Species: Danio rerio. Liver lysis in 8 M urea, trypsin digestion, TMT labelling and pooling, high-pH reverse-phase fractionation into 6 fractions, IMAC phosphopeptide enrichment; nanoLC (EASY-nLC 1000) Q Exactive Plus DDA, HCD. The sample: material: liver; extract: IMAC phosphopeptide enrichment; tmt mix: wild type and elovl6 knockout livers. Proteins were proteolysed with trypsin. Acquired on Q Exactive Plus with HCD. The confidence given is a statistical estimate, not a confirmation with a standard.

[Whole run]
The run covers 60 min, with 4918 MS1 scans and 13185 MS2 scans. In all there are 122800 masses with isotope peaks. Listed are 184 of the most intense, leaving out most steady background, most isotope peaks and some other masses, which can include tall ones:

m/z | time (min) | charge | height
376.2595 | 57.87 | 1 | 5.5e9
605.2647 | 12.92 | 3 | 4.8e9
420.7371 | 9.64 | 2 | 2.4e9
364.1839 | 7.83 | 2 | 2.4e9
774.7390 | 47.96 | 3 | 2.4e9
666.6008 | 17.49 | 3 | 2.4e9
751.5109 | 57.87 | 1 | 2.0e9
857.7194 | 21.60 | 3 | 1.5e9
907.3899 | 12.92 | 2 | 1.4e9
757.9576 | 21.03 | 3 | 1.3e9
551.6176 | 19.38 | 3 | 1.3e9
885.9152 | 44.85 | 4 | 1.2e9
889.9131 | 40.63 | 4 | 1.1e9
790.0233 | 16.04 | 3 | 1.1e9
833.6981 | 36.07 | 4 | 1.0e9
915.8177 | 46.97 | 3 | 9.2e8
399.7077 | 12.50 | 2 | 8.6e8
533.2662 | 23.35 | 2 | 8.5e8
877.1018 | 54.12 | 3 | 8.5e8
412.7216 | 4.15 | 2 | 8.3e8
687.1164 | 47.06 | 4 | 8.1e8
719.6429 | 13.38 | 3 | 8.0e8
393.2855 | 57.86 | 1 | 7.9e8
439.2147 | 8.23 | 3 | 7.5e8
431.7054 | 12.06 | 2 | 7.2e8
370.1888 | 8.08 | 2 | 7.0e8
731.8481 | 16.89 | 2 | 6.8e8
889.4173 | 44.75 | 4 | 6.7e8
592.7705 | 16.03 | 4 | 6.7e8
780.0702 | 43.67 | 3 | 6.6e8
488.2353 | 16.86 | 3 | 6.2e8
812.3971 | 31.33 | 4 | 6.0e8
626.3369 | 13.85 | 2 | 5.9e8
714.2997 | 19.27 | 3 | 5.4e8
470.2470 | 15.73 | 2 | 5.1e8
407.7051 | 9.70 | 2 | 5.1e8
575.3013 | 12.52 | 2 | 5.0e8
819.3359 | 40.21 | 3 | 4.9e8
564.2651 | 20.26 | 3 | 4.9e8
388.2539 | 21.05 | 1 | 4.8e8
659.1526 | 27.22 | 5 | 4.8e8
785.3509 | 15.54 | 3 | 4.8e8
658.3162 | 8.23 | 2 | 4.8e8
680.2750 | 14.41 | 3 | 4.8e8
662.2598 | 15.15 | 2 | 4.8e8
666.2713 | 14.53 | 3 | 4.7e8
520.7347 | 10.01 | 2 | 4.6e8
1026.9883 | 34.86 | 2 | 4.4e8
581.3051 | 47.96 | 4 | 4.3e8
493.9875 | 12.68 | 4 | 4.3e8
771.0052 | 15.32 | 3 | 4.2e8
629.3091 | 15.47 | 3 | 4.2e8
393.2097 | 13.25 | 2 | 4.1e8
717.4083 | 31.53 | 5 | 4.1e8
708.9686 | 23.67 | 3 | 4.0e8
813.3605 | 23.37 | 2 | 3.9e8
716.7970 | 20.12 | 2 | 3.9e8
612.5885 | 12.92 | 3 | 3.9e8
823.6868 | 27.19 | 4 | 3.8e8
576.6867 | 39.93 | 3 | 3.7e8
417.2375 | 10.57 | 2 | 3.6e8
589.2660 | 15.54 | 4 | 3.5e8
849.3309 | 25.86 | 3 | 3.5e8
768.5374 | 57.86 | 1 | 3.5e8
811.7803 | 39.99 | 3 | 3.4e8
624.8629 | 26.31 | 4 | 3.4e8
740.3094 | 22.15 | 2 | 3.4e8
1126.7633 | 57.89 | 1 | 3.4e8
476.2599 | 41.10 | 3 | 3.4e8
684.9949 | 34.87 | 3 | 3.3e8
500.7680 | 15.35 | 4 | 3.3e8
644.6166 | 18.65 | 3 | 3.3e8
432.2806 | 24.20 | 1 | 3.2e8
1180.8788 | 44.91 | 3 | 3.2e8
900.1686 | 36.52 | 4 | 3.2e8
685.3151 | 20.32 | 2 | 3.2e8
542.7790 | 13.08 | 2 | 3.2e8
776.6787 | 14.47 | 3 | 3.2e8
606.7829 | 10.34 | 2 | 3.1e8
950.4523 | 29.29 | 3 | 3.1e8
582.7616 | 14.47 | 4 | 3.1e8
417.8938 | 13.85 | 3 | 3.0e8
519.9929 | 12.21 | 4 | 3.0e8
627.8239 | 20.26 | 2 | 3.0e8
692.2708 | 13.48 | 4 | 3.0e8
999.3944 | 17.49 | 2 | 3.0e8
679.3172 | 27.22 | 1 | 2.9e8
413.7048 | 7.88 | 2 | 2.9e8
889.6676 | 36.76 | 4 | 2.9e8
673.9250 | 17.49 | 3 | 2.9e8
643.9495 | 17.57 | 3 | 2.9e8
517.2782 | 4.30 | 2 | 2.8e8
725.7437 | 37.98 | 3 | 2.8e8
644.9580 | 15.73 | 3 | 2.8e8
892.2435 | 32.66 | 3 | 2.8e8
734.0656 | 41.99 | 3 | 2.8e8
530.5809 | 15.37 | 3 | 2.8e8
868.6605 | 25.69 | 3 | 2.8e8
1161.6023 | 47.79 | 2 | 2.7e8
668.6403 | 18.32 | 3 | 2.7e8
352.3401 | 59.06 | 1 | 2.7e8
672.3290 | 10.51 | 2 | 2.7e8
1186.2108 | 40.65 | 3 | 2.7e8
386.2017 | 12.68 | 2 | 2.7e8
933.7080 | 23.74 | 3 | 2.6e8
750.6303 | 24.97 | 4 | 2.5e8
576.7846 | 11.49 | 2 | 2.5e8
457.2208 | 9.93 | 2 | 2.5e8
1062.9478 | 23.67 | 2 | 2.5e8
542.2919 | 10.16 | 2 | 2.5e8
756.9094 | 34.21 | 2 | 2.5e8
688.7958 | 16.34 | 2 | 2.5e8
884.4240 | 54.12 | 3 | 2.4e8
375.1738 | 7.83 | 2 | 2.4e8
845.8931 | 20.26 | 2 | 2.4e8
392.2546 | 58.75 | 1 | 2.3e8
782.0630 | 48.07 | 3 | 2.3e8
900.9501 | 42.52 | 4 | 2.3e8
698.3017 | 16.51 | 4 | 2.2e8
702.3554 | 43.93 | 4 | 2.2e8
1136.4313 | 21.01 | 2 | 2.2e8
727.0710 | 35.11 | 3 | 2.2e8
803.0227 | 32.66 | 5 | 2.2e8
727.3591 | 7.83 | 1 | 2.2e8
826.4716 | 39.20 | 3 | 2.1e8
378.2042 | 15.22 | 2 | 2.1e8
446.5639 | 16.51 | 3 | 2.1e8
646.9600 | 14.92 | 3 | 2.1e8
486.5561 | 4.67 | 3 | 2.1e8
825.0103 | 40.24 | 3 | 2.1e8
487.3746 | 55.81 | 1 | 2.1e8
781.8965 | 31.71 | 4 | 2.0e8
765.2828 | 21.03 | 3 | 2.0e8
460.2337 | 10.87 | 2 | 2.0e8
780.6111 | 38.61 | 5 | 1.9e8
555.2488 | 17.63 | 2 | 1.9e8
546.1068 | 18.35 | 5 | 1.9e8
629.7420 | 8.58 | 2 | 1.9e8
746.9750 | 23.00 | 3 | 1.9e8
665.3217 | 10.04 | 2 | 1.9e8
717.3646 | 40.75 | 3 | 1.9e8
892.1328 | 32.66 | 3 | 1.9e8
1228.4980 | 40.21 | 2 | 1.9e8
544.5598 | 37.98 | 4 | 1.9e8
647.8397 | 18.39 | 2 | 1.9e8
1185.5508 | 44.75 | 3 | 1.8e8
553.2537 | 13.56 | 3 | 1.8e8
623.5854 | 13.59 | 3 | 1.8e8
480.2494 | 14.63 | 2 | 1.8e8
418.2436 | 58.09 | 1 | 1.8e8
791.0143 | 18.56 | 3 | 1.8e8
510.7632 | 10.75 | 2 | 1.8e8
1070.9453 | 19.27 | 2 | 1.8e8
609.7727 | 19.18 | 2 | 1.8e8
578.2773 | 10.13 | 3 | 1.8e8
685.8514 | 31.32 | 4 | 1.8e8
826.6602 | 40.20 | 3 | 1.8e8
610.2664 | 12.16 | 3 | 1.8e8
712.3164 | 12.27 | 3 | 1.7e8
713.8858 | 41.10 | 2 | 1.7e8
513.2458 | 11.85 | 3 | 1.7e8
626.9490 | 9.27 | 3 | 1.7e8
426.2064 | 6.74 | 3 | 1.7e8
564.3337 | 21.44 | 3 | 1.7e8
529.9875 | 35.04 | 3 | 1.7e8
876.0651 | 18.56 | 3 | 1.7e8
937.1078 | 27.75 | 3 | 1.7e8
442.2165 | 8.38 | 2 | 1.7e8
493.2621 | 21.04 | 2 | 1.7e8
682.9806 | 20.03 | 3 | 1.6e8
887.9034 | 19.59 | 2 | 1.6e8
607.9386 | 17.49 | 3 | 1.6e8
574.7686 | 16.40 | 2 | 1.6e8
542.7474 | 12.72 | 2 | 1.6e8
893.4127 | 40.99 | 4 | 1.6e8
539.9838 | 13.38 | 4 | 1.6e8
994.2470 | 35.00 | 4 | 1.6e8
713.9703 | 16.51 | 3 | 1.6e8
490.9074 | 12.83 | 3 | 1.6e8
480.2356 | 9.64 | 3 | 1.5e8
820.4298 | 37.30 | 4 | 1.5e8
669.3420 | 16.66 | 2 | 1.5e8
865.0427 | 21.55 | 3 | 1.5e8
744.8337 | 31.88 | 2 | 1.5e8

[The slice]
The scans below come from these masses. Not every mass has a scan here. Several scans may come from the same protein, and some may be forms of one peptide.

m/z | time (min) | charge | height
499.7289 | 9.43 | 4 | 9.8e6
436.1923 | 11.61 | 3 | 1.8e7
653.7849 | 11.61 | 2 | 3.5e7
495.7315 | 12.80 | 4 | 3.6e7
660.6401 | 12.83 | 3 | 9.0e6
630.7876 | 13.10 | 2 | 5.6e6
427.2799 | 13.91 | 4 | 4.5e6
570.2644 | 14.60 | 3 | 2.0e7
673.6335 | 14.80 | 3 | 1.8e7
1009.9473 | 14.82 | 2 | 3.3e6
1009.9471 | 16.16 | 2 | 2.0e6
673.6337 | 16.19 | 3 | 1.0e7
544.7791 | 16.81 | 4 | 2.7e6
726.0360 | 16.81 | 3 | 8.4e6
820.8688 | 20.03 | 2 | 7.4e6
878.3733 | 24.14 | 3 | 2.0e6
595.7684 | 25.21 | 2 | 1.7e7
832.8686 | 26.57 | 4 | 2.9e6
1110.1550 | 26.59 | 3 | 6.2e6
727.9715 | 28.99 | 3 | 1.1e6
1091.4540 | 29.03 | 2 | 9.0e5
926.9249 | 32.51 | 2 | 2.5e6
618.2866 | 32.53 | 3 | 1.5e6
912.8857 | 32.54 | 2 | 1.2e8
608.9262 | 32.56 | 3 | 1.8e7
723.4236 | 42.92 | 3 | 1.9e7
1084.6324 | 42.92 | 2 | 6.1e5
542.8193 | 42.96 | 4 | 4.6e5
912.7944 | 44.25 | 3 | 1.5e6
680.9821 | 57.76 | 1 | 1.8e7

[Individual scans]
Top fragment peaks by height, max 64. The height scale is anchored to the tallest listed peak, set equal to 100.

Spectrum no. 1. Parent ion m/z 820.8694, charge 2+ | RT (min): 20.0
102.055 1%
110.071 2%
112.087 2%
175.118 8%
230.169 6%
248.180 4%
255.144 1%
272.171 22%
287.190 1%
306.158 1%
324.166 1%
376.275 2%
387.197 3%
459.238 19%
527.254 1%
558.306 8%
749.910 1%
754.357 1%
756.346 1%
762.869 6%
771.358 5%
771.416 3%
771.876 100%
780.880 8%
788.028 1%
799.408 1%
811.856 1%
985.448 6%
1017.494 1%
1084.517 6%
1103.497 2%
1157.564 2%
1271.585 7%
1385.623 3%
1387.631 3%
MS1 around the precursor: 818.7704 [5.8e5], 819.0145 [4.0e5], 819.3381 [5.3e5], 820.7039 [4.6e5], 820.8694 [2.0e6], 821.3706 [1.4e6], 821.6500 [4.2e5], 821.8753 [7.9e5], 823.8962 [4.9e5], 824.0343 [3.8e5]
Sequences that fit:
  [TMT6plex]-GGDVPGSC[Carbamidomethyl]GSVS[Phospho]PR - 0.98
Ion assignments:
175.118: y1
272.171: y2
287.190: b1
459.238: b3
558.306: b4
799.408: b7
1103.497: b10
255.144: y2-NH3
985.448: y10-H3PO4
1084.517: y11-H3PO4
1271.585: b12-H3PO4
771.416: a7
771.876: precursor-H3PO4++
811.856: precursor-H2O++
112.087: R-NH3 immonium
230.169: cleaved tag

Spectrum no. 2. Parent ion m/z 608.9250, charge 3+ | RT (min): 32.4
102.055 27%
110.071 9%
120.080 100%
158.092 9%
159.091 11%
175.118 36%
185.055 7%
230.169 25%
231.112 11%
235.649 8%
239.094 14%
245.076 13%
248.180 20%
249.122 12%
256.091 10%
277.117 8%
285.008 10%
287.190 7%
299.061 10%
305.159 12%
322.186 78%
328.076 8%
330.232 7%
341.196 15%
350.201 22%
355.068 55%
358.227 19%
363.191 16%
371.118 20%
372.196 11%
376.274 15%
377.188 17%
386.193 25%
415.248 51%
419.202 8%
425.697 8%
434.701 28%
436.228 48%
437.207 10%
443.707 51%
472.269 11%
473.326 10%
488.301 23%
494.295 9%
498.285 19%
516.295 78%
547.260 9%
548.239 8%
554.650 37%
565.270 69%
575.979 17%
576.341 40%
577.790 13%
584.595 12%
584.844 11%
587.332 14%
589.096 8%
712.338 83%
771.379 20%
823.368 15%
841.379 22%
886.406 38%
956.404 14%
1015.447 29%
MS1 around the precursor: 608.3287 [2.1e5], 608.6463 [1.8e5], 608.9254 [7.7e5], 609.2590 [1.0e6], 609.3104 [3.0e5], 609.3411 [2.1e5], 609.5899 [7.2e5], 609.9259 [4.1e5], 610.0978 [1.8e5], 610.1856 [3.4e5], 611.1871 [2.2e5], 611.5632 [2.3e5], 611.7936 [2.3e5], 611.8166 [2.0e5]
Sequences that fit:
  [TMT6plex]-GAGTAS[Phospho]DDEFENFR - 0.99
Ion assignments:
175.118: y1
322.186: y2
436.228: y3
565.270: y4
712.338: y5
841.379: y6
956.404: y7
287.190: b1
358.227: b2
415.248: b3
516.295: b4
587.332: b5
158.092: y1-NH3
305.159: y2-NH3
419.202: y3-NH3
547.260: y4-H2O
548.239: y4-NH3
823.368: y6-H2O
498.285: b4-H2O
771.379: b7-H3PO4
886.406: b8-H3PO4
1015.447: b9-H3PO4
330.232: a2
488.301: a4
245.076: int(DE)
249.122: int(EF-CO)
277.117: int(EF)
102.055: E immonium
120.080: F immonium
230.169: cleaved tag

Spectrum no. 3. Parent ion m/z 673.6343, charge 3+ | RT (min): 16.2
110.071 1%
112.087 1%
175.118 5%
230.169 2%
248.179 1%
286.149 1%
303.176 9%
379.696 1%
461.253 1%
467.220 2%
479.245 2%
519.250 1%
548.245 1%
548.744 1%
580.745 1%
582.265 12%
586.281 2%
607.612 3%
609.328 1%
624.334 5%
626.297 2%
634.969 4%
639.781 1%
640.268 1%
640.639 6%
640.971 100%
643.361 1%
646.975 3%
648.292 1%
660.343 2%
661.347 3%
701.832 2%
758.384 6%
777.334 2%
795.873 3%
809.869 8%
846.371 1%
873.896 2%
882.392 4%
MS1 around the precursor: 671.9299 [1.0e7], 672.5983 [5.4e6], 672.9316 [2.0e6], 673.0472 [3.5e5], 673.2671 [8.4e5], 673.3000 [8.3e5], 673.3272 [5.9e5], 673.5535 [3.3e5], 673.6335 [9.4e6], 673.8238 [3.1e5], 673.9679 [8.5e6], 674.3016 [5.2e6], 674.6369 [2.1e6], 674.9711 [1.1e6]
Sequences that fit:
  [TMT6plex]-SGSVT[Phospho]DTEREESEQR - 0.85
  [TMT6plex]-S[Phospho]GSVTDTEREESEQR - 0.10
The doubt is over which residue is modified.
Ion assignments (top candidate):
175.118: y1
303.176: y2
519.250: y4
648.292: y5
777.334: y6
467.220: y7++
582.265: y9++
639.781: y10++
461.253: b3
286.149: y2-NH3
643.361: b5-H3PO4
758.384: b6-H3PO4
701.832: b11-H3PO4++
809.869: b13-H3PO4++
873.896: b14-H3PO4++
640.971: precursor-H3PO4+++
112.087: R-NH3 immonium
230.169: cleaved tag

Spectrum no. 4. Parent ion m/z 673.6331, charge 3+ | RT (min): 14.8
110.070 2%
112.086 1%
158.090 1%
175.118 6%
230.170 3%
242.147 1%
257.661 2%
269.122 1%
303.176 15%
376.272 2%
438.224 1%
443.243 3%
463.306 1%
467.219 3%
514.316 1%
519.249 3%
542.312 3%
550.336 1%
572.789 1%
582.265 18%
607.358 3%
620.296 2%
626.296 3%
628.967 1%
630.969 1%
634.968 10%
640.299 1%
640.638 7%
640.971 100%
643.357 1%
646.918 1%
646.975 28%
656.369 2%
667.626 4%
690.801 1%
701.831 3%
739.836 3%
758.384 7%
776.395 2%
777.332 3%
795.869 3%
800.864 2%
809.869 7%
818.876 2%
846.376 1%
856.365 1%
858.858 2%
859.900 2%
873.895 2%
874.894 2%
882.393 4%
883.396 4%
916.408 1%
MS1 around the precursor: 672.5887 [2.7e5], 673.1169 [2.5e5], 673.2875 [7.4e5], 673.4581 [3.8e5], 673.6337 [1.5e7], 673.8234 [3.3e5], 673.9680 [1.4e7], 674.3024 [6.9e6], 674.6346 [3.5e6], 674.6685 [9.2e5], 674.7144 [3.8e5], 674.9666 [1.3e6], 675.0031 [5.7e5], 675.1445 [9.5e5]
Same precursor as scan 3. A modification may sit on another residue here, which would move the fragments between the two sites. Shared peaks include that scan's y1, y2, y4, y6, y7++ and y9++.
Sequences that fit:
  [TMT6plex]-S[Phospho]GSVTDTEREESEQR - 0.55
  [TMT6plex]-SGS[Phospho]VTDTEREESEQR - 0.40
The doubt is over which residue is modified.
Ion assignments (top candidate):
175.118: y1
303.176: y2
519.249: y4
777.332: y6
467.219: y7++
582.265: y9++
739.836: y12++
856.365: b6
858.858: b13++
158.090: y1-NH3
916.408: y7-NH3
443.243: b3-H3PO4
542.312: b4-H3PO4
643.357: b5-H3PO4
758.384: b6-H3PO4
572.789: b9-H3PO4++
701.831: b11-H3PO4++
809.869: b13-H3PO4++
873.895: b14-H3PO4++
640.971: precursor-H3PO4+++
667.626: precursor-H2O+++
112.086: R-NH3 immonium
230.170: cleaved tag

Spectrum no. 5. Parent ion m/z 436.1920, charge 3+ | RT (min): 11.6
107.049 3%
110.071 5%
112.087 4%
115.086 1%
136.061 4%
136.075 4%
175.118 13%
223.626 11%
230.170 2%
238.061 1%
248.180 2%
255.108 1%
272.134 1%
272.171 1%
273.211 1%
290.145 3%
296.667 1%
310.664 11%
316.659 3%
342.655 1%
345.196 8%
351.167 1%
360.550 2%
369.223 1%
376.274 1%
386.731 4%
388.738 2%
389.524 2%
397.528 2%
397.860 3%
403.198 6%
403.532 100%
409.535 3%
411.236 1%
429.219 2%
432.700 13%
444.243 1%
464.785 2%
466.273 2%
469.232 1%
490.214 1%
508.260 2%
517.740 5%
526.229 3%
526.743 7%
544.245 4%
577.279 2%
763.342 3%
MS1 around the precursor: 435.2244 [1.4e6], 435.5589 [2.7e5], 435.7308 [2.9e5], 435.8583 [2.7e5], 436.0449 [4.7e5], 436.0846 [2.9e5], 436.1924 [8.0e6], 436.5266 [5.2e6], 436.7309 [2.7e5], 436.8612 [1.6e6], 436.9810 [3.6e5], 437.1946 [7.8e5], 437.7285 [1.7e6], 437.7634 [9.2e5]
Sequences that fit:
  [TMT6plex]-DYS[Phospho]ADRDR - 0.99
Ion assignments:
175.118: y1
290.145: y2
223.626: y3++
316.659: y5++
345.196: b1
508.260: b2
272.134: y2-H2O
429.219: y3-NH3
544.245: y4-NH3
351.167: y6-H3PO4++
432.700: y7-H3PO4++
577.279: b3-H3PO4
763.342: b5-H3PO4
517.740: b7-H3PO4++
403.532: precursor-H3PO4+++
112.087: R-NH3 immonium
136.075: Y immonium
230.170: cleaved tag

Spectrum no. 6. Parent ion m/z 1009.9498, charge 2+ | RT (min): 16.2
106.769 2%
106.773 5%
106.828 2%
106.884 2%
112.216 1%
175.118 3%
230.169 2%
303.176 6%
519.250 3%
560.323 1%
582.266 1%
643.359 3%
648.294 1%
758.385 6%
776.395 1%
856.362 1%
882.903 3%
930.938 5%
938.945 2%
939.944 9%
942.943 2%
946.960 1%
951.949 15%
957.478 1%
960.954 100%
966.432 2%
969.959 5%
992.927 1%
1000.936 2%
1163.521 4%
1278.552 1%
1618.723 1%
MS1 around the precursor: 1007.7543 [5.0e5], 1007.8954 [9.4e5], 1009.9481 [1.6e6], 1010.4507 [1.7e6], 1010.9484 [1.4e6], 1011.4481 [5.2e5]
The same neutral mass as scan 3, in a different charge state and at about the same time. Shared peaks include that scan's y1, y2, y4, y5 and y9++.
Sequences that fit:
  [TMT6plex]-SGSVT[Phospho]DTEREESEQR - 0.80
  [TMT6plex]-S[Phospho]GSVTDTEREESEQR - 0.10
  [TMT6plex]-SGS[Phospho]VTDTEREESEQR - 0.05
The doubt is over which residue is modified.
Ion assignments (top candidate):
175.118: y1
303.176: y2
519.250: y4
648.294: y5
1163.521: y9
582.266: y9++
1278.552: y10
560.323: b4
856.362: b6
643.359: b5-H3PO4
758.385: b6-H3PO4
1618.723: b13-H3PO4
960.954: precursor-H3PO4++
1000.936: precursor-H2O++
230.169: cleaved tag

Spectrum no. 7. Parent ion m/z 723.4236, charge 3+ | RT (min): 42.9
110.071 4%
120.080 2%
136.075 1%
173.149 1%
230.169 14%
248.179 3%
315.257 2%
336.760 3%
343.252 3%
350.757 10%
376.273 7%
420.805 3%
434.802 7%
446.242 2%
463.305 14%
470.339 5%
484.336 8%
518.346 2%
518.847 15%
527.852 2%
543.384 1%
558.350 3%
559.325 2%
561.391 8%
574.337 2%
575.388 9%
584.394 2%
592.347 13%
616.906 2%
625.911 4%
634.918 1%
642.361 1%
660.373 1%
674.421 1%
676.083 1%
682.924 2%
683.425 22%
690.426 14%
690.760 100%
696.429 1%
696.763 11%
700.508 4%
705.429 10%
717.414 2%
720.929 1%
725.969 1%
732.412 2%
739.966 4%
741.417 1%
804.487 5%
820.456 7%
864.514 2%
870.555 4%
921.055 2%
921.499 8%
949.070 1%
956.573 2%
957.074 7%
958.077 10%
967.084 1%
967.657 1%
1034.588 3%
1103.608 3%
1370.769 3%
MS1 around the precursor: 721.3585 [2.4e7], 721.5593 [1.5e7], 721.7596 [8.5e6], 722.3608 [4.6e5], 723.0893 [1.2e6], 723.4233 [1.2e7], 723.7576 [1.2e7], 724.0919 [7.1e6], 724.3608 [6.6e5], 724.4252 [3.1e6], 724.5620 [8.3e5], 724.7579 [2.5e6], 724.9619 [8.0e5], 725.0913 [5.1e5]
Sequences that fit:
  [TMT6plex]-LK[TMT6plex]PAVS[Phospho]ITDIESK[TMT6plex] - 0.99
Ion assignments:
376.273: y1
463.305: y2
592.347: y3
705.429: y4
820.456: y5
921.499: y6
1034.588: y7
343.252: b1
700.508: b2
350.757: b2++
434.802: b4++
967.657: b5
484.336: b5++
732.412: b9++
574.337: y3-H2O
1103.608: y8-H3PO4
1370.769: y11-H3PO4
864.514: y12-H3PO4++
518.847: b6-H3PO4++
559.325: b6-NH3++
575.388: b7-H3PO4++
625.911: b8-H3PO4++
683.425: b9-H3PO4++
739.966: b10-H3PO4++
804.487: b11-H3PO4++
315.257: a1
690.760: precursor-H3PO4+++
717.414: precursor-H2O+++
230.169: cleaved tag

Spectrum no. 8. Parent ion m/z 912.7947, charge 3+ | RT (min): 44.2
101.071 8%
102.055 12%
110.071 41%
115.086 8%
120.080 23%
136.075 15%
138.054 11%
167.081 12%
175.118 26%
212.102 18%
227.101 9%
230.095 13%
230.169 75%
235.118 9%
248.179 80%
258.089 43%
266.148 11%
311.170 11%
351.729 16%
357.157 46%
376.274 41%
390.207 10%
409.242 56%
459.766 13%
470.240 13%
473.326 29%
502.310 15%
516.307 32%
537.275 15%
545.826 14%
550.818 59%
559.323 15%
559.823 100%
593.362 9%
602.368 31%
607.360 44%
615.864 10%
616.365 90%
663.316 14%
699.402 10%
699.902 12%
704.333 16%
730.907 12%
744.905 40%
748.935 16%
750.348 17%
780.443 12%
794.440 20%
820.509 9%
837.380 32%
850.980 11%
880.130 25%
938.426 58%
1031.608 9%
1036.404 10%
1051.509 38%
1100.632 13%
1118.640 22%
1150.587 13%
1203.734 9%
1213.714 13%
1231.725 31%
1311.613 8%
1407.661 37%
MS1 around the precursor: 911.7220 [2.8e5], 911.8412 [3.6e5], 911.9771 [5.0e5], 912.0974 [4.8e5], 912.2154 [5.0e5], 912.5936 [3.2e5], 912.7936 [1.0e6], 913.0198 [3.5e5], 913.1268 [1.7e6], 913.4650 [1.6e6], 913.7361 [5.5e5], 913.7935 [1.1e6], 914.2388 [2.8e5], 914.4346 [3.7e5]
Sequences that fit:
  [TMT6plex]-K[TMT6plex]DDTLSLPC[Carbamidomethyl]VITSSGS[Phospho]FSQR - 0.95
Ion assignments:
175.118: y1
390.207: y3
537.275: y4
1036.404: y9
351.729: b2++
409.242: b3++
459.766: b4++
1031.608: b5
516.307: b5++
1118.640: b6
559.823: b6++
1231.725: b7
616.365: b7++
744.905: b9++
794.440: b10++
850.980: b11++
663.316: y6-H3PO4
750.348: y7-H3PO4
837.380: y8-H3PO4
938.426: y9-H3PO4
1051.509: y10-H3PO4
1150.587: y11-H3PO4
1407.661: y13-H3PO4
704.333: y13-H3PO4++
1100.632: b6-H2O
550.818: b6-H2O++
1213.714: b7-H2O
607.360: b7-H2O++
1203.734: a7
880.130: precursor-H3PO4+++
230.095: int(PC[Carbamidomethyl]-CO)
258.089: int(PC[Carbamidomethyl])
357.157: int(PC[Carbamidomethyl]V)
470.240: int(LPC[Carbamidomethyl]V)
101.071: Q immonium
120.080: F immonium
230.169: cleaved tag

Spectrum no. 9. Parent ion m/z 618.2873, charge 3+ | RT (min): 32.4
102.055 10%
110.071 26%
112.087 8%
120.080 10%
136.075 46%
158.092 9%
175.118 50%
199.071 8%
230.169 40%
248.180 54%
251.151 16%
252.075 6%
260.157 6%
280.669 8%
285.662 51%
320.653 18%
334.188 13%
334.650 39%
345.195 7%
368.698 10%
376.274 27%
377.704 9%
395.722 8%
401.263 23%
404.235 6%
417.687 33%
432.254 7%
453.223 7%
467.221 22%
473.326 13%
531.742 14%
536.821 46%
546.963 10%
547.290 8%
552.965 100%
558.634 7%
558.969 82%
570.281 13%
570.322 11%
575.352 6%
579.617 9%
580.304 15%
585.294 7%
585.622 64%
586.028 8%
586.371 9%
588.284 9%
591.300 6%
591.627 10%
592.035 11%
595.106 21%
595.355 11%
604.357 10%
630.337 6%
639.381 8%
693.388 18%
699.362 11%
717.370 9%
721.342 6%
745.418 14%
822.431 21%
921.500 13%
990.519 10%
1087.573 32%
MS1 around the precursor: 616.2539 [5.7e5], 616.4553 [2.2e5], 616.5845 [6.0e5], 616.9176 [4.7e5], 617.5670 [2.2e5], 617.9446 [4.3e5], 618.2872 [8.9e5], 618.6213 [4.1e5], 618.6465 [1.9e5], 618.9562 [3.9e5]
Sequences that fit:
  [TMT6plex]-DRS[Phospho]PS[Phospho]VEIIYER - 0.99
Ion assignments:
175.118: y1
467.221: y3
580.304: y4
693.388: y5
822.431: y6
921.500: y7
345.195: b1
251.151: b2++
334.650: b3++
158.092: y1-NH3
990.519: y8-H3PO4
1087.573: y9-H3PO4
570.322: b3-H3PO4
285.662: b3-H3PO4++
334.188: b4-H3PO4++
417.687: b5-H3PO4++
531.742: b7-H3PO4++
588.284: b8-H3PO4++
585.622: precursor-H3PO4+++
102.055: E immonium
112.087: R-NH3 immonium
136.075: Y immonium
230.169: cleaved tag

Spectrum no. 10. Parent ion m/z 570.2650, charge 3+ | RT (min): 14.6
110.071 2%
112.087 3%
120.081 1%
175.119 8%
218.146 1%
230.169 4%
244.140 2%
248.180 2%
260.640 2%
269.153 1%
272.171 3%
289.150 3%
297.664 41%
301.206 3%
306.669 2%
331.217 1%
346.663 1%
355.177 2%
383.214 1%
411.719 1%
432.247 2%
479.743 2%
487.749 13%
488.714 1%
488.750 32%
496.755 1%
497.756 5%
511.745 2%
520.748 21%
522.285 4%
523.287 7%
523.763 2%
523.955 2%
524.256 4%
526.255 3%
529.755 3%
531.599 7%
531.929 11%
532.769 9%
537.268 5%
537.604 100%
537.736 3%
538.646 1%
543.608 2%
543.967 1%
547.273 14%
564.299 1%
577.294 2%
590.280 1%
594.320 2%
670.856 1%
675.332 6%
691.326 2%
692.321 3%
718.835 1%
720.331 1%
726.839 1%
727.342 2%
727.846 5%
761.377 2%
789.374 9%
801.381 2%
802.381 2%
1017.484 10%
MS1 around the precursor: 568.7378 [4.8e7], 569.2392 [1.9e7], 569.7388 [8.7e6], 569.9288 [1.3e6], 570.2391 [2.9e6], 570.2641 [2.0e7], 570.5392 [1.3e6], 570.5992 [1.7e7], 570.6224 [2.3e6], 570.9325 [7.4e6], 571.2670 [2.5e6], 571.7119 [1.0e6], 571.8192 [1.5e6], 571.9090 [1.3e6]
Sequences that fit:
  [TMT6plex]-AMDQNIDGHRS[Phospho]R - 0.99
Ion assignments:
175.119: y1
301.206: b1
432.247: b2
547.273: b3
675.332: b4
789.374: b5
1017.484: b7
244.140: y2-H3PO4
269.153: y4-H3PO4++
594.320: y5-H3PO4
297.664: y5-H3PO4++
355.177: y6-H3PO4++
411.719: y7-H3PO4++
532.769: y9-H3PO4++
590.280: y10-H3PO4++
761.377: a5
537.604: precursor-H3PO4+++
110.071: H immonium
112.087: R-NH3 immonium
230.169: cleaved tag

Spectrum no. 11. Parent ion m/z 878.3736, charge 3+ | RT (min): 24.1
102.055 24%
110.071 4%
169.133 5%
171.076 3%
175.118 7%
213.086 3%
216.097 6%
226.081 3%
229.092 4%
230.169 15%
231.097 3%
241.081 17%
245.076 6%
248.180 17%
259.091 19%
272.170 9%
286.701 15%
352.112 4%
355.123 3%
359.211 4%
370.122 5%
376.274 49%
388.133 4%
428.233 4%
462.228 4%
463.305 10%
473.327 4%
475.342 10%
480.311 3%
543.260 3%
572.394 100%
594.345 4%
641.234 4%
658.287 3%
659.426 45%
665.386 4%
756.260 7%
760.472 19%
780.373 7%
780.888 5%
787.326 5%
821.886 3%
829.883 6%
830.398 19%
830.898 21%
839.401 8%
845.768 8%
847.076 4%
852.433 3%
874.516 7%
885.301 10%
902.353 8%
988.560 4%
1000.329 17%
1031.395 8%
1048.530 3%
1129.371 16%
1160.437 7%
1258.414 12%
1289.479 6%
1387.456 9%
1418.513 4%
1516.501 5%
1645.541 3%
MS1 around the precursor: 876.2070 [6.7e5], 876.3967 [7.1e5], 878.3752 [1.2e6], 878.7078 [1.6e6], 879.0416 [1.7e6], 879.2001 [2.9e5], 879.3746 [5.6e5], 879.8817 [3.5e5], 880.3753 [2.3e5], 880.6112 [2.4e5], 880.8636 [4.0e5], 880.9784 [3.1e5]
Sequences that fit:
  [TMT6plex]-ES[Phospho]DDEDEEEEENNTSPVK[TMT6plex] - 0.99
Ion assignments:
376.274: y1
475.342: y2
572.394: y3
286.701: y3++
659.426: y4
760.472: y5
874.516: y6
988.560: y7
359.211: b1
641.234: b3
756.260: b4
885.301: b5
1000.329: b6
1129.371: b7
1258.414: b8
1387.456: b9
1516.501: b10
1645.541: b11
428.233: b2-H3PO4
543.260: b3-H3PO4
658.287: b4-H3PO4
787.326: b5-H3PO4
902.353: b6-H3PO4
1031.395: b7-H3PO4
1160.437: b8-H3PO4
1289.479: b9-H3PO4
1418.513: b10-H3PO4
216.097: int(NT)
229.092: int(NN)
231.097: int(EE-CO)
241.081: int(EE-H2O)
245.076: int(DE)
259.091: int(EE)
370.122: int(EEE-H2O)
388.133: int(EEE)
102.055: E immonium
230.169: cleaved tag

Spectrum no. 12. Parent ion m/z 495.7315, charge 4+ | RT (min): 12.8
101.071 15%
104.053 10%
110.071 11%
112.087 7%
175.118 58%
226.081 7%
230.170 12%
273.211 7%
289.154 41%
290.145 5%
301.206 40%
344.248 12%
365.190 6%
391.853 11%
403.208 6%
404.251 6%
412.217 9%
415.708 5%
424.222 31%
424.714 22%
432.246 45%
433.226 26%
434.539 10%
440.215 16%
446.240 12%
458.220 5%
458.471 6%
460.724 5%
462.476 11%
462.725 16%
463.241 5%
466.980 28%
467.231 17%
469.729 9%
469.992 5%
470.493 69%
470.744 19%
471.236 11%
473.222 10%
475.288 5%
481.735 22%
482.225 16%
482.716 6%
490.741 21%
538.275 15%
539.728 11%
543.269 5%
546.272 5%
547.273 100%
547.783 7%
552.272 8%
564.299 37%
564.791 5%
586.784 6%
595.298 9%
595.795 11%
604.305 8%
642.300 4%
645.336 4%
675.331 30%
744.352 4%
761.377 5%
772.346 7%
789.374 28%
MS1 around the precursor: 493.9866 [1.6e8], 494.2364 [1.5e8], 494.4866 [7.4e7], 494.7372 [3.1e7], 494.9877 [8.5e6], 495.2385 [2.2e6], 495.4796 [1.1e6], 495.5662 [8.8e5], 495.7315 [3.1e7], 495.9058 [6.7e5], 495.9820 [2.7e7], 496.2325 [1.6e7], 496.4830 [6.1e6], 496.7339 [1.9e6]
Relative to scan 10, the neutral mass is about 271.12 Da heavier. Shared peaks include scan 10's b1, b2, b3, b4, b5 and y1.
Sequences that fit:
  [TMT6plex]-AMDQNIDGHRS[Phospho]RDR - 0.99
Ion assignments:
175.118: y1
290.145: y2
539.728: y8++
301.206: b1
432.246: b2
547.273: b3
675.331: b4
789.374: b5
433.226: y7-H3PO4++
490.741: y8-H3PO4++
604.305: y10-H3PO4++
772.346: b5-NH3
273.211: a1
404.251: a2
761.377: a5
471.236: precursor-H3PO4++++
101.071: Q immonium
104.053: M immonium
110.071: H immonium
112.087: R-NH3 immonium
230.170: cleaved tag

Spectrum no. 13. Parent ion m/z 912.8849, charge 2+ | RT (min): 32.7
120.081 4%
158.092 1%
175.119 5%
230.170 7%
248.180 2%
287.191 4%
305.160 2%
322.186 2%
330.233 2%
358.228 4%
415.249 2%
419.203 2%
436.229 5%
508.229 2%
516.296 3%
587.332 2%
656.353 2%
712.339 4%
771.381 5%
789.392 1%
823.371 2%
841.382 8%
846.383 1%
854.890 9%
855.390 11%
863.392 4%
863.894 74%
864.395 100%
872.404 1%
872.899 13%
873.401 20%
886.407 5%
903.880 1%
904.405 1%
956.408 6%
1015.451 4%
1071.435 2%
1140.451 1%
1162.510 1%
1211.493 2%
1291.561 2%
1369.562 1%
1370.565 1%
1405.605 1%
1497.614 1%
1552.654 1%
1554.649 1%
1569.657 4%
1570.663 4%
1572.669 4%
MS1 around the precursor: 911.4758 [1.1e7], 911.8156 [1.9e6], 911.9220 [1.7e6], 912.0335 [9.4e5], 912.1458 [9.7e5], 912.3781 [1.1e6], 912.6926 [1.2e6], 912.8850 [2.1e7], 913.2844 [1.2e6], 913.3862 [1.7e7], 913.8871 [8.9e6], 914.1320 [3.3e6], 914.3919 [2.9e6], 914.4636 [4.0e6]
Same neutral mass as scan 2, at another charge and at about the same time. Shared peaks include that scan's b4, b5, y1, y2, y3, y5, y6 and y7.
Sequences that fit:
  [TMT6plex]-GAGTAS[Phospho]DDEFENFR - 0.99
Ion assignments:
175.119: y1
322.186: y2
436.229: y3
712.339: y5
841.382: y6
956.408: y7
1071.435: y8
287.191: b1
358.228: b2
415.249: b3
516.296: b4
587.332: b5
158.092: y1-NH3
305.160: y2-NH3
419.203: y3-NH3
823.371: y6-H2O
1140.451: y9-H3PO4
1211.493: y10-H3PO4
1369.562: y12-H3PO4
656.353: b6-H3PO4
771.381: b7-H3PO4
886.407: b8-H3PO4
1015.451: b9-H3PO4
1162.510: b10-H3PO4
1291.561: b11-H3PO4
1405.605: b12-H3PO4
330.233: a2
863.894: precursor-H3PO4++
903.880: precursor-H2O++
120.081: F immonium
230.170: cleaved tag
864.395: precursor-H3PO4++ iso1
1370.565: y12-H3PO4 iso1

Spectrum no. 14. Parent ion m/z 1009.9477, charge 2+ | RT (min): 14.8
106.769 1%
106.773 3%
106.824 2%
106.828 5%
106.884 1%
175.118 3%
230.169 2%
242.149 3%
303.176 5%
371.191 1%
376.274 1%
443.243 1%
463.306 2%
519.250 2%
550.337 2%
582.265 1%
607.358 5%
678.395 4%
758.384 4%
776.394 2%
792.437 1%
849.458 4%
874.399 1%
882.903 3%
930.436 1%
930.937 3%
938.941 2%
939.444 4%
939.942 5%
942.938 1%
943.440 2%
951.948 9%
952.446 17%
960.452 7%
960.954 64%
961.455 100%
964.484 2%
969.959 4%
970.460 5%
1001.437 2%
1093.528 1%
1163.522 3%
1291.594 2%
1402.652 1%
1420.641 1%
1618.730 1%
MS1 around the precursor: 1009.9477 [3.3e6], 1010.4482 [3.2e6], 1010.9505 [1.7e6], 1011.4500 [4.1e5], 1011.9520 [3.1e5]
Sequences that fit:
  [TMT6plex]-S[Phospho]GSVTDTEREESEQR - 0.50
  [TMT6plex]-SGS[Phospho]VTDTEREESEQR - 0.30
  [TMT6plex]-SGSVT[Phospho]DTEREESEQR - 0.10
The doubt is over which residue is modified.
Ion assignments (top candidate):
175.118: y1
303.176: y2
519.250: y4
1163.522: y9
582.265: y9++
443.243: b3-H3PO4
758.384: b6-H3PO4
1402.652: b11-H3PO4
1618.730: b13-H3PO4
960.954: precursor-H3PO4++
1001.437: precursor-NH3++
230.169: cleaved tag
961.455: precursor-H3PO4++ iso1

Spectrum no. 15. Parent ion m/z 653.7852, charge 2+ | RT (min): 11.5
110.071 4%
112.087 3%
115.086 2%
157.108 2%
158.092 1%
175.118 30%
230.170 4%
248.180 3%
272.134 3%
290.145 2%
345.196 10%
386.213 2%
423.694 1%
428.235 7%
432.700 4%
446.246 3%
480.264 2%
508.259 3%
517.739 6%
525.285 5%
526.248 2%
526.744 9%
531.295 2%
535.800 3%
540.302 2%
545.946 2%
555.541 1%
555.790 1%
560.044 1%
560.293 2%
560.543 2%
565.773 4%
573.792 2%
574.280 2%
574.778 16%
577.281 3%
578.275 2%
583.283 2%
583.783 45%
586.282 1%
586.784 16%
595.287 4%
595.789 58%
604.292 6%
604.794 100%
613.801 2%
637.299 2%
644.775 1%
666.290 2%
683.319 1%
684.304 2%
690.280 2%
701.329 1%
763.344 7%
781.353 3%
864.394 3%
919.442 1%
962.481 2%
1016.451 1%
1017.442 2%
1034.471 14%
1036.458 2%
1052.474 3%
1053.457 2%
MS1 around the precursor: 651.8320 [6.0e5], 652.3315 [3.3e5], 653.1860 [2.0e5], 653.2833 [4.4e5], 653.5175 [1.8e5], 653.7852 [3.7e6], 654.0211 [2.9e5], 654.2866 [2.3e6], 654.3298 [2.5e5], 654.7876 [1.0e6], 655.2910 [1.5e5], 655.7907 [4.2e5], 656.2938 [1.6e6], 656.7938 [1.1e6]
Same neutral mass as scan 5, in a different charge state and at about the same time. Recurring here: scan 5's b1, b2, y1 and y2.
Sequences that fit:
  [TMT6plex]-DYS[Phospho]ADRDR - 0.99
Ion assignments:
175.118: y1
290.145: y2
446.246: y3
345.196: b1
508.259: b2
157.108: y1-H2O
158.092: y1-NH3
272.134: y2-H2O
428.235: y3-H2O
701.329: y6-H3PO4
864.394: y7-H3PO4
432.700: y7-H3PO4++
577.281: b3-H3PO4
763.344: b5-H3PO4
919.442: b6-H3PO4
1034.471: b7-H3PO4
517.739: b7-H3PO4++
480.264: a2
604.794: precursor-H3PO4++
644.775: precursor-H2O++
112.087: R-NH3 immonium
230.170: cleaved tag

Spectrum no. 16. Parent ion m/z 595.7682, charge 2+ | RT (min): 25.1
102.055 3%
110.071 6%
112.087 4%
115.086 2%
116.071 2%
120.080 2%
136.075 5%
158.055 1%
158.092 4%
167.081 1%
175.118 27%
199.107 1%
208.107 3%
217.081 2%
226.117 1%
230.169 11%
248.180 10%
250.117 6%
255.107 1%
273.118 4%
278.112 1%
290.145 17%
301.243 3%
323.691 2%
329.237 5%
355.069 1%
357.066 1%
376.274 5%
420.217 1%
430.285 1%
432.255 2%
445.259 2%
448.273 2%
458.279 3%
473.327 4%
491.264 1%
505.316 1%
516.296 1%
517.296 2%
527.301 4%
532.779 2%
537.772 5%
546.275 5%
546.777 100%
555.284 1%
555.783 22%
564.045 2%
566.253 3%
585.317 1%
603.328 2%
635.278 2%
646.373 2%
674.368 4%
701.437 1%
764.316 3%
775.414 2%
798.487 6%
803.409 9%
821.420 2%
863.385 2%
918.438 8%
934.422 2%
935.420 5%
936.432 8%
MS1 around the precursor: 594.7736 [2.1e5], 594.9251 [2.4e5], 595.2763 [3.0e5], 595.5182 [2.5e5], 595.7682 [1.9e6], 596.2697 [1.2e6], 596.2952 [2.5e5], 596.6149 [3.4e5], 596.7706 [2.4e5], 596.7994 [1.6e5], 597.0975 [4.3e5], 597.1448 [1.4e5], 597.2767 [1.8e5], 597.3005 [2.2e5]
Sequences that fit:
  [TMT6plex]-VES[Phospho]FEDR - 0.99
Ion assignments:
175.118: y1
290.145: y2
566.253: y4
329.237: b1
458.279: b2
158.092: y1-NH3
273.118: y2-NH3
635.278: y5-H3PO4
764.316: y6-H3PO4
527.301: b3-H3PO4
674.368: b4-H3PO4
803.409: b5-H3PO4
918.438: b6-H3PO4
301.243: a1
430.285: a2
546.777: precursor-H3PO4++
102.055: E immonium
112.087: R-NH3 immonium
120.080: F immonium
230.169: cleaved tag

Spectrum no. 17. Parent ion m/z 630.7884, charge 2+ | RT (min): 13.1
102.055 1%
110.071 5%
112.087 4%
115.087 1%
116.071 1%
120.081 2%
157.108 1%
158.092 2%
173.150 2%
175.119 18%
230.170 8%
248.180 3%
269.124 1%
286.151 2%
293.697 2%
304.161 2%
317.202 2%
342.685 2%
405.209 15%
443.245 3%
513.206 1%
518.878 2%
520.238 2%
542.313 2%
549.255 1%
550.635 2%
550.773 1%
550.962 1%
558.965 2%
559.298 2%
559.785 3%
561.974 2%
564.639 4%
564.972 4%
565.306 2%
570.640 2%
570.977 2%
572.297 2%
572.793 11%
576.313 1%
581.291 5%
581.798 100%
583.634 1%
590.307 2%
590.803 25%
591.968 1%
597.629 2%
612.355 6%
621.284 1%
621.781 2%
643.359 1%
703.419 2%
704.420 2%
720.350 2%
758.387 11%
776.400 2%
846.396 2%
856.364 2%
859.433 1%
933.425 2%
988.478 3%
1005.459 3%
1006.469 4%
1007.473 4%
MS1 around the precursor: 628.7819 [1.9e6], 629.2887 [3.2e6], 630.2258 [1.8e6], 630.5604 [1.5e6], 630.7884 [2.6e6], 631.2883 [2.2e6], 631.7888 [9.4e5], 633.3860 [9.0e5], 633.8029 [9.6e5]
Sequences that fit:
  [TMT6plex]-SGS[Phospho]VTDTER - 0.98
Ion assignments:
175.119: y1
304.161: y2
405.209: y3
520.238: y4
621.284: y5
720.350: y6
317.202: b1
856.364: b6
157.108: y1-H2O
158.092: y1-NH3
286.151: y2-H2O
846.396: y8-H3PO4
443.245: b3-H3PO4
542.313: b4-H3PO4
643.359: b5-H3PO4
758.387: b6-H3PO4
859.433: b7-H3PO4
988.478: b8-H3PO4
581.798: precursor-H3PO4++
621.781: precursor-H2O++
102.055: E immonium
112.087: R-NH3 immonium
230.170: cleaved tag

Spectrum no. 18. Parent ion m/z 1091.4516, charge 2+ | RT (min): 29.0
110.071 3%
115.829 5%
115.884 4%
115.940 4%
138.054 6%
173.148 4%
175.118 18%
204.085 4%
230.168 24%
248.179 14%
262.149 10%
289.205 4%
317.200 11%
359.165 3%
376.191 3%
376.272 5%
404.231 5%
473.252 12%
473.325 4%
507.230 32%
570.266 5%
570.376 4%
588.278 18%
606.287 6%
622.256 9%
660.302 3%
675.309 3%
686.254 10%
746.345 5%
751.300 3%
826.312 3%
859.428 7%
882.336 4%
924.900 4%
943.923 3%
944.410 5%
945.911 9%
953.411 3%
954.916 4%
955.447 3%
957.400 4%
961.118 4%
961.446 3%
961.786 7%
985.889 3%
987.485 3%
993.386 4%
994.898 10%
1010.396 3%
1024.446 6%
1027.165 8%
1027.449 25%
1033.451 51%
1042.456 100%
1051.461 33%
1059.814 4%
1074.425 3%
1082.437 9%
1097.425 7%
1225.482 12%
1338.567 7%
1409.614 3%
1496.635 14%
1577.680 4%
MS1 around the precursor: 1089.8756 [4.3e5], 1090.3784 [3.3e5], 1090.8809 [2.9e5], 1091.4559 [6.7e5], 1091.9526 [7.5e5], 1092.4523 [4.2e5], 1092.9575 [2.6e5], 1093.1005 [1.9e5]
Sequences that fit:
  [TMT6plex]-SSS[Phospho]DSALGASQMEDMNSR - 0.95
Ion assignments:
175.118: y1
262.149: y2
376.191: y3
507.230: y4
622.256: y5
751.300: y6
882.336: y7
1010.396: y8
1097.425: y9
1225.482: y11
1338.567: y12
1409.614: y13
1496.635: y14
317.200: b1
404.231: b2
686.254: b4
957.400: b7
359.165: y3-NH3
473.252: b3-H3PO4
588.278: b4-H3PO4
675.309: b5-H3PO4
746.345: b6-H3PO4
826.312: b6-H2O
859.428: b7-H3PO4
987.485: b9-H3PO4
1577.680: b14-H3PO4
289.205: a1
1042.456: precursor-H3PO4++
1082.437: precursor-H2O++
230.168: cleaved tag

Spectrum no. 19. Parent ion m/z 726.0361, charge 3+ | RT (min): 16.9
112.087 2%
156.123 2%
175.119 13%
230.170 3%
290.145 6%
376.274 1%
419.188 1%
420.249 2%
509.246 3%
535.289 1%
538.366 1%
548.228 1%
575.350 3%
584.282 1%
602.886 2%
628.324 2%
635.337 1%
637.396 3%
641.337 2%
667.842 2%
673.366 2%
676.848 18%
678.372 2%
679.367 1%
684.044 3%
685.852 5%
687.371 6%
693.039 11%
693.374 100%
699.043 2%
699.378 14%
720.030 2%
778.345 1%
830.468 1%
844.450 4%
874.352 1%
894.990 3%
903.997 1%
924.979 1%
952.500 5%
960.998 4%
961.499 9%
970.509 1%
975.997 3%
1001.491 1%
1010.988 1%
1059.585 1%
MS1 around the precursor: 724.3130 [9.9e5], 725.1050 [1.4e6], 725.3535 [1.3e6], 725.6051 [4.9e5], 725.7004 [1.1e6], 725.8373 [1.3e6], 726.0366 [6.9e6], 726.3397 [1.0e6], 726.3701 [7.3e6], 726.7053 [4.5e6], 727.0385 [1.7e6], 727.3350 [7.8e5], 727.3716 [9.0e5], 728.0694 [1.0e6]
Sequences that fit:
  [TMT6plex]-K[TMT6plex]MK[TMT6plex]ES[Phospho]QEEEDR - 0.99
Ion assignments:
175.119: y1
290.145: y2
419.188: y3
548.228: y4
538.366: b3++
602.886: b4++
1001.491: b10++
874.352: y7-H3PO4
637.396: b5-H3PO4++
830.468: b8-H3PO4++
894.990: b9-H3PO4++
952.500: b10-H3PO4++
693.374: precursor-H3PO4+++
720.030: precursor-H2O+++
112.087: R-NH3 immonium
230.170: cleaved tag

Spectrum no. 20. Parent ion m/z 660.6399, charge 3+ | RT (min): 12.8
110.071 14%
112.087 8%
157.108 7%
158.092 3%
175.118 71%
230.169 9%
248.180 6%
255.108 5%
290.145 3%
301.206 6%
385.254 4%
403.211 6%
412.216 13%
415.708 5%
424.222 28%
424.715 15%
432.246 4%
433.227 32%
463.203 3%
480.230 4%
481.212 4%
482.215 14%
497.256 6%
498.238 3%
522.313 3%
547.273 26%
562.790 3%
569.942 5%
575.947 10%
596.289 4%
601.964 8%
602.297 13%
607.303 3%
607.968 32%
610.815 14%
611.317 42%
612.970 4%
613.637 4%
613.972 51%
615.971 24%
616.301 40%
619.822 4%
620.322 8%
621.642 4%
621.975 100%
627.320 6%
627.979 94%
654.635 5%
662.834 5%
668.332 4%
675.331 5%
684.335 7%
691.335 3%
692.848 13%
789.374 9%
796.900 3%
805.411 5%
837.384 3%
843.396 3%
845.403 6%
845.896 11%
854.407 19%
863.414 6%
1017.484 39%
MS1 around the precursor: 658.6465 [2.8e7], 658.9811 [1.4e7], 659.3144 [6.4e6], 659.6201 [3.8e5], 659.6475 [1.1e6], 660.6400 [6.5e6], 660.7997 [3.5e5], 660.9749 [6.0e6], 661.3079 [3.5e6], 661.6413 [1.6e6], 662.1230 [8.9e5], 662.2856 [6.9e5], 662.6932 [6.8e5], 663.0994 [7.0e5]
Same neutral mass as scan 12, at another charge and at about the same time. The peaks in common include that scan's b1, b2, b3, b4, b5, y1 and y2.
Sequences that fit:
  [TMT6plex]-AMDQNIDGHRS[Phospho]RDR - 0.99
Ion assignments:
175.118: y1
290.145: y2
482.215: y7++
301.206: b1
432.246: b2
547.273: b3
675.331: b4
789.374: b5
1017.484: b7
684.335: b10++
157.108: y1-H2O
158.092: y1-NH3
433.227: y7-H3PO4++
668.332: y11-H3PO4++
796.900: b12-H3PO4++
854.407: b13-H3PO4++
627.979: precursor-H3PO4+++
654.635: precursor-H2O+++
110.071: H immonium
112.087: R-NH3 immonium
230.169: cleaved tag

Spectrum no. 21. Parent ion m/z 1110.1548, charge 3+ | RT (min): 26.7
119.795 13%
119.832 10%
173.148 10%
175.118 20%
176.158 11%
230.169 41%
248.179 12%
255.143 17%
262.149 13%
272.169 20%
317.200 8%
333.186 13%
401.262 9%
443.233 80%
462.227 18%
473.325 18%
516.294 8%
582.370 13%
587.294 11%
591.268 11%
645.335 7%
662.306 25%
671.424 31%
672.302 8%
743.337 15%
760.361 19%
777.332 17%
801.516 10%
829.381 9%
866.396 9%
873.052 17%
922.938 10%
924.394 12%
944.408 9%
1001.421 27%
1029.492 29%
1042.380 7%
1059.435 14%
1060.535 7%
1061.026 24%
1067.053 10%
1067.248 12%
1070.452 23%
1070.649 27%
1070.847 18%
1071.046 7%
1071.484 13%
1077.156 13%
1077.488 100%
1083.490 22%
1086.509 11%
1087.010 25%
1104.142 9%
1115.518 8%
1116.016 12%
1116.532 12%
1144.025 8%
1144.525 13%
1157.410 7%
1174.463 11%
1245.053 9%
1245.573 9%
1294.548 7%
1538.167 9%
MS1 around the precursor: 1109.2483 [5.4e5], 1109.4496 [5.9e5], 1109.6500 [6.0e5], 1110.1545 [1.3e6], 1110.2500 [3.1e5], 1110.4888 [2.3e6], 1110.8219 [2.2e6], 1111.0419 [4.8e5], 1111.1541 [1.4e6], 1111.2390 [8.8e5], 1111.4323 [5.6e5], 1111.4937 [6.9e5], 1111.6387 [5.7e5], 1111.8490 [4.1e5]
Sequences that fit:
  [TMT6plex]-SAQEDS[Phospho]DDNNVLK[TMT6plex]EEDEEAGGDGNPR - 0.99
Ion assignments:
175.118: y1
272.169: y2
443.233: y4
672.302: y7
743.337: y8
1001.421: y10
866.396: y14++
922.938: y15++
1029.492: y17++
1086.509: y18++
1144.025: y19++
317.200: b1
516.294: b3
645.335: b4
760.361: b5
1042.380: b7
1157.410: b8
255.143: y2-NH3
829.381: b6-H3PO4
944.408: b7-H3PO4
1059.435: b8-H3PO4
1115.518: b16-H3PO4++
1077.488: precursor-H3PO4+++
1104.142: precursor-H2O+++
230.169: cleaved tag
1087.010: y18++ iso1
1116.016: b16-H3PO4++ iso1
1144.525: y19++ iso1

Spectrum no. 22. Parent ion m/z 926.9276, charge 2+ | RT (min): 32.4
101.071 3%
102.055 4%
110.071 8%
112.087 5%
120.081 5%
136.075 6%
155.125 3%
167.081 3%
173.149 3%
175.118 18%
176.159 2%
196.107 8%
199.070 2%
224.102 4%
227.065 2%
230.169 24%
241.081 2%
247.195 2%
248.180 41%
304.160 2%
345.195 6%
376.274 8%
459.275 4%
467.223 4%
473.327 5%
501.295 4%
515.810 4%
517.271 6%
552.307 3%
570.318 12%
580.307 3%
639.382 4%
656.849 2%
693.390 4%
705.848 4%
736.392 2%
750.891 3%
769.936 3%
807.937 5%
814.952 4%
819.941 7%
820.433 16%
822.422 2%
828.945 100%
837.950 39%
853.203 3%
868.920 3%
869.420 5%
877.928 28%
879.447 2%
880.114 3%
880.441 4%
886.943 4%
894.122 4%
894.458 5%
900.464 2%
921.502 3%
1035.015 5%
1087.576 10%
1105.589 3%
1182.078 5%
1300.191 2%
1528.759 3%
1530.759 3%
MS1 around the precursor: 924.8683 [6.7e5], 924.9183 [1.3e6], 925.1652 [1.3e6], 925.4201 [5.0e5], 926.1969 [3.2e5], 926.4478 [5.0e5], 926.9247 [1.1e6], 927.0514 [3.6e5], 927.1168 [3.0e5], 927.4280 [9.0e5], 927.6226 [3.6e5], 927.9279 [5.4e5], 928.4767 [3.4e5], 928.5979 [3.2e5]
Same neutral mass as scan 9, in a different charge state and at about the same time. Shared peaks include that scan's b1, y1, y3, y4, y5 and y7.
Sequences that fit:
  [TMT6plex]-DRS[Phospho]PS[Phospho]VEIIYER - 0.99
Ion assignments:
175.118: y1
304.160: y2
467.223: y3
580.307: y4
693.390: y5
921.502: y7
345.195: b1
501.295: b2
1087.576: y9-H3PO4
570.318: b3-H3PO4
877.928: precursor-H3PO4++
102.055: E immonium
112.087: R-NH3 immonium
136.075: Y immonium
230.169: cleaved tag

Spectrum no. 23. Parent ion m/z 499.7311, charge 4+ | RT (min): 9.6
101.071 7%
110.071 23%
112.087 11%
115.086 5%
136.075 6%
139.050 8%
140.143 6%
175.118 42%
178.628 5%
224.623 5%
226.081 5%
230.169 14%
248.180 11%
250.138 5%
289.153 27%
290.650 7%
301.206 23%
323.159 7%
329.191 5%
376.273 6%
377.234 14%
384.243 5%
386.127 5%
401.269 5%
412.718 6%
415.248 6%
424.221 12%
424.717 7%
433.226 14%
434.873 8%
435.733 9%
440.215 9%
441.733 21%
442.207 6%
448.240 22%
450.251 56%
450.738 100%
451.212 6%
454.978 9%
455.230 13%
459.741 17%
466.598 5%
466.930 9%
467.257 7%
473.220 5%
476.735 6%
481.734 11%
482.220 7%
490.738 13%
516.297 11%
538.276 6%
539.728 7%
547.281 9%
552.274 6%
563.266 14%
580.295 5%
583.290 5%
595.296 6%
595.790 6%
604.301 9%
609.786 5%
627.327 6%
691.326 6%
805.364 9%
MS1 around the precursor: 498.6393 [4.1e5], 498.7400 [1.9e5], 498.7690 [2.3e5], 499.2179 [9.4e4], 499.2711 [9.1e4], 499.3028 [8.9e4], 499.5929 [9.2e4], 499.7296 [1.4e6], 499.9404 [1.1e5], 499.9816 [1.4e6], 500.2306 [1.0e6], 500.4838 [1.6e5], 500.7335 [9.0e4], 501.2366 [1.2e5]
Relative to scan 20, this peptide measures about 16.00 Da heavier. The peaks in common include that scan's b1, y1 and y7++. Moved by the same mass: that scan's b2 to 448.240, b3 to 563.266, b4 to 691.326, b5 to 805.364.
Sequences that fit:
  [TMT6plex]-AM[Oxidation]DQNIDGHRS[Phospho]RDR - 0.99
Ion assignments:
175.118: y1
482.220: y7++
539.728: y8++
301.206: b1
448.240: b2
563.266: b3
691.326: b4
805.364: b5
433.226: y7-H3PO4++
490.738: y8-H3PO4++
547.281: y9-H3PO4++
604.301: y10-H3PO4++
384.243: b2-CH4SO
627.327: b4-CH4SO
101.071: Q immonium
110.071: H immonium
112.087: R-NH3 immonium
230.169: cleaved tag

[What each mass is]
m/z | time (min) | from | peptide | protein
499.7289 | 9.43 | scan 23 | [TMT6plex]-AM[Oxidation]DQNIDGHRS[Phospho]RDR | ccdc50a
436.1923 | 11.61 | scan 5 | [TMT6plex]-DYS[Phospho]ADRDR | ccdc50a
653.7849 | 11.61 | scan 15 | [TMT6plex]-DYS[Phospho]ADRDR | ccdc50a
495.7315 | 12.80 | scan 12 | [TMT6plex]-AMDQNIDGHRS[Phospho]RDR | ccdc50a
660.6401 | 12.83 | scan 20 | [TMT6plex]-AMDQNIDGHRS[Phospho]RDR | ccdc50a
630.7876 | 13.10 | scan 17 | [TMT6plex]-SGS[Phospho]VTDTER | huwe1
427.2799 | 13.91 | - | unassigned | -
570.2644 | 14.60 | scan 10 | [TMT6plex]-AMDQNIDGHRS[Phospho]R | ccdc50a
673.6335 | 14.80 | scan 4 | [TMT6plex]-S[Phospho]GSVTDTEREESEQR (site uncertain) | huwe1
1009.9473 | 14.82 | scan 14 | [TMT6plex]-S[Phospho]GSVTDTEREESEQR (site uncertain) | huwe1
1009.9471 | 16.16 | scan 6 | [TMT6plex]-SGSVT[Phospho]DTEREESEQR (site uncertain) | huwe1
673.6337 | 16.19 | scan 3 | [TMT6plex]-SGSVT[Phospho]DTEREESEQR (site uncertain) | huwe1
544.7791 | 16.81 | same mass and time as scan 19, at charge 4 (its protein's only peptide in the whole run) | [TMT6plex]-K[TMT6plex]MK[TMT6plex]ES[Phospho]QEEEDR | calr (rests on one peptide)
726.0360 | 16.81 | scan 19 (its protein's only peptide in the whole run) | [TMT6plex]-K[TMT6plex]MK[TMT6plex]ES[Phospho]QEEEDR | calr (rests on one peptide)
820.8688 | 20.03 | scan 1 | [TMT6plex]-GGDVPGSC[Carbamidomethyl]GSVS[Phospho]PR | fgd5a
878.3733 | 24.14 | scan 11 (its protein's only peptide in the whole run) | [TMT6plex]-ES[Phospho]DDEDEEEEENNTSPVK[TMT6plex] | npm1b (rests on one peptide)
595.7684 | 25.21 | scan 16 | [TMT6plex]-VES[Phospho]FEDR | fgd5a
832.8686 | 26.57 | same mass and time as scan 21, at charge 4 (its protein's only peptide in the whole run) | [TMT6plex]-SAQEDS[Phospho]DDNNVLK[TMT6plex]EEDEEAGGDGNPR | slc12a7b (rests on one peptide)
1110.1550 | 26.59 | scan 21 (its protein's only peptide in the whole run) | [TMT6plex]-SAQEDS[Phospho]DDNNVLK[TMT6plex]EEDEEAGGDGNPR | slc12a7b (rests on one peptide)
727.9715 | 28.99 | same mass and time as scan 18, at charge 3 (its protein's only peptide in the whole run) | [TMT6plex]-SSS[Phospho]DSALGASQMEDMNSR | pard3bb (rests on one peptide)
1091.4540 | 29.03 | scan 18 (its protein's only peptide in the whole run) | [TMT6plex]-SSS[Phospho]DSALGASQMEDMNSR | pard3bb (rests on one peptide)
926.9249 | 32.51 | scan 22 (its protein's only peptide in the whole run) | [TMT6plex]-DRS[Phospho]PS[Phospho]VEIIYER | toporsb (rests on one peptide)
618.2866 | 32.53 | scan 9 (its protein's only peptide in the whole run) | [TMT6plex]-DRS[Phospho]PS[Phospho]VEIIYER | toporsb (rests on one peptide)
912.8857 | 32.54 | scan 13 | [TMT6plex]-GAGTAS[Phospho]DDEFENFR | huwe1
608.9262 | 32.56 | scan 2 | [TMT6plex]-GAGTAS[Phospho]DDEFENFR | huwe1
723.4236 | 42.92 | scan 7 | [TMT6plex]-LK[TMT6plex]PAVS[Phospho]ITDIESK[TMT6plex] | huwe1
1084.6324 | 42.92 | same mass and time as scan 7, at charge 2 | [TMT6plex]-LK[TMT6plex]PAVS[Phospho]ITDIESK[TMT6plex] | huwe1
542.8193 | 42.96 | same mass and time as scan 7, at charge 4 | [TMT6plex]-LK[TMT6plex]PAVS[Phospho]ITDIESK[TMT6plex] | huwe1
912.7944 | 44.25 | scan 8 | [TMT6plex]-K[TMT6plex]DDTLSLPC[Carbamidomethyl]VITSSGS[Phospho]FSQR | fgd5a
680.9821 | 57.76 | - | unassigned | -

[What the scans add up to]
- Scans 1, 8 and 16: 3 peptides of FYVE, RhoGEF and PH domain-containing 5a (fgd5a, A0A8M9QLY3). These scans cover residues 602-621, 770-776 and 1322-1335 of its 1473 residues.
- Scans 2, 3, 4, 6, 7, 13, 14 and 17: 4 peptides of E3 ubiquitin-protein ligase HUWE1 (huwe1, A0A8M9Q812). These scans cover residues 1766-1780, 1985-1998 and 3709-3721 of its 4569 residues.
- Scans 5, 10, 12, 15, 20 and 23: 3 peptides of Coiled-coil domain-containing protein 50 isoform 1 (ccdc50a, A0AB13A9X1). These scans cover residues 272-279 and 327-340 of its 581 residues.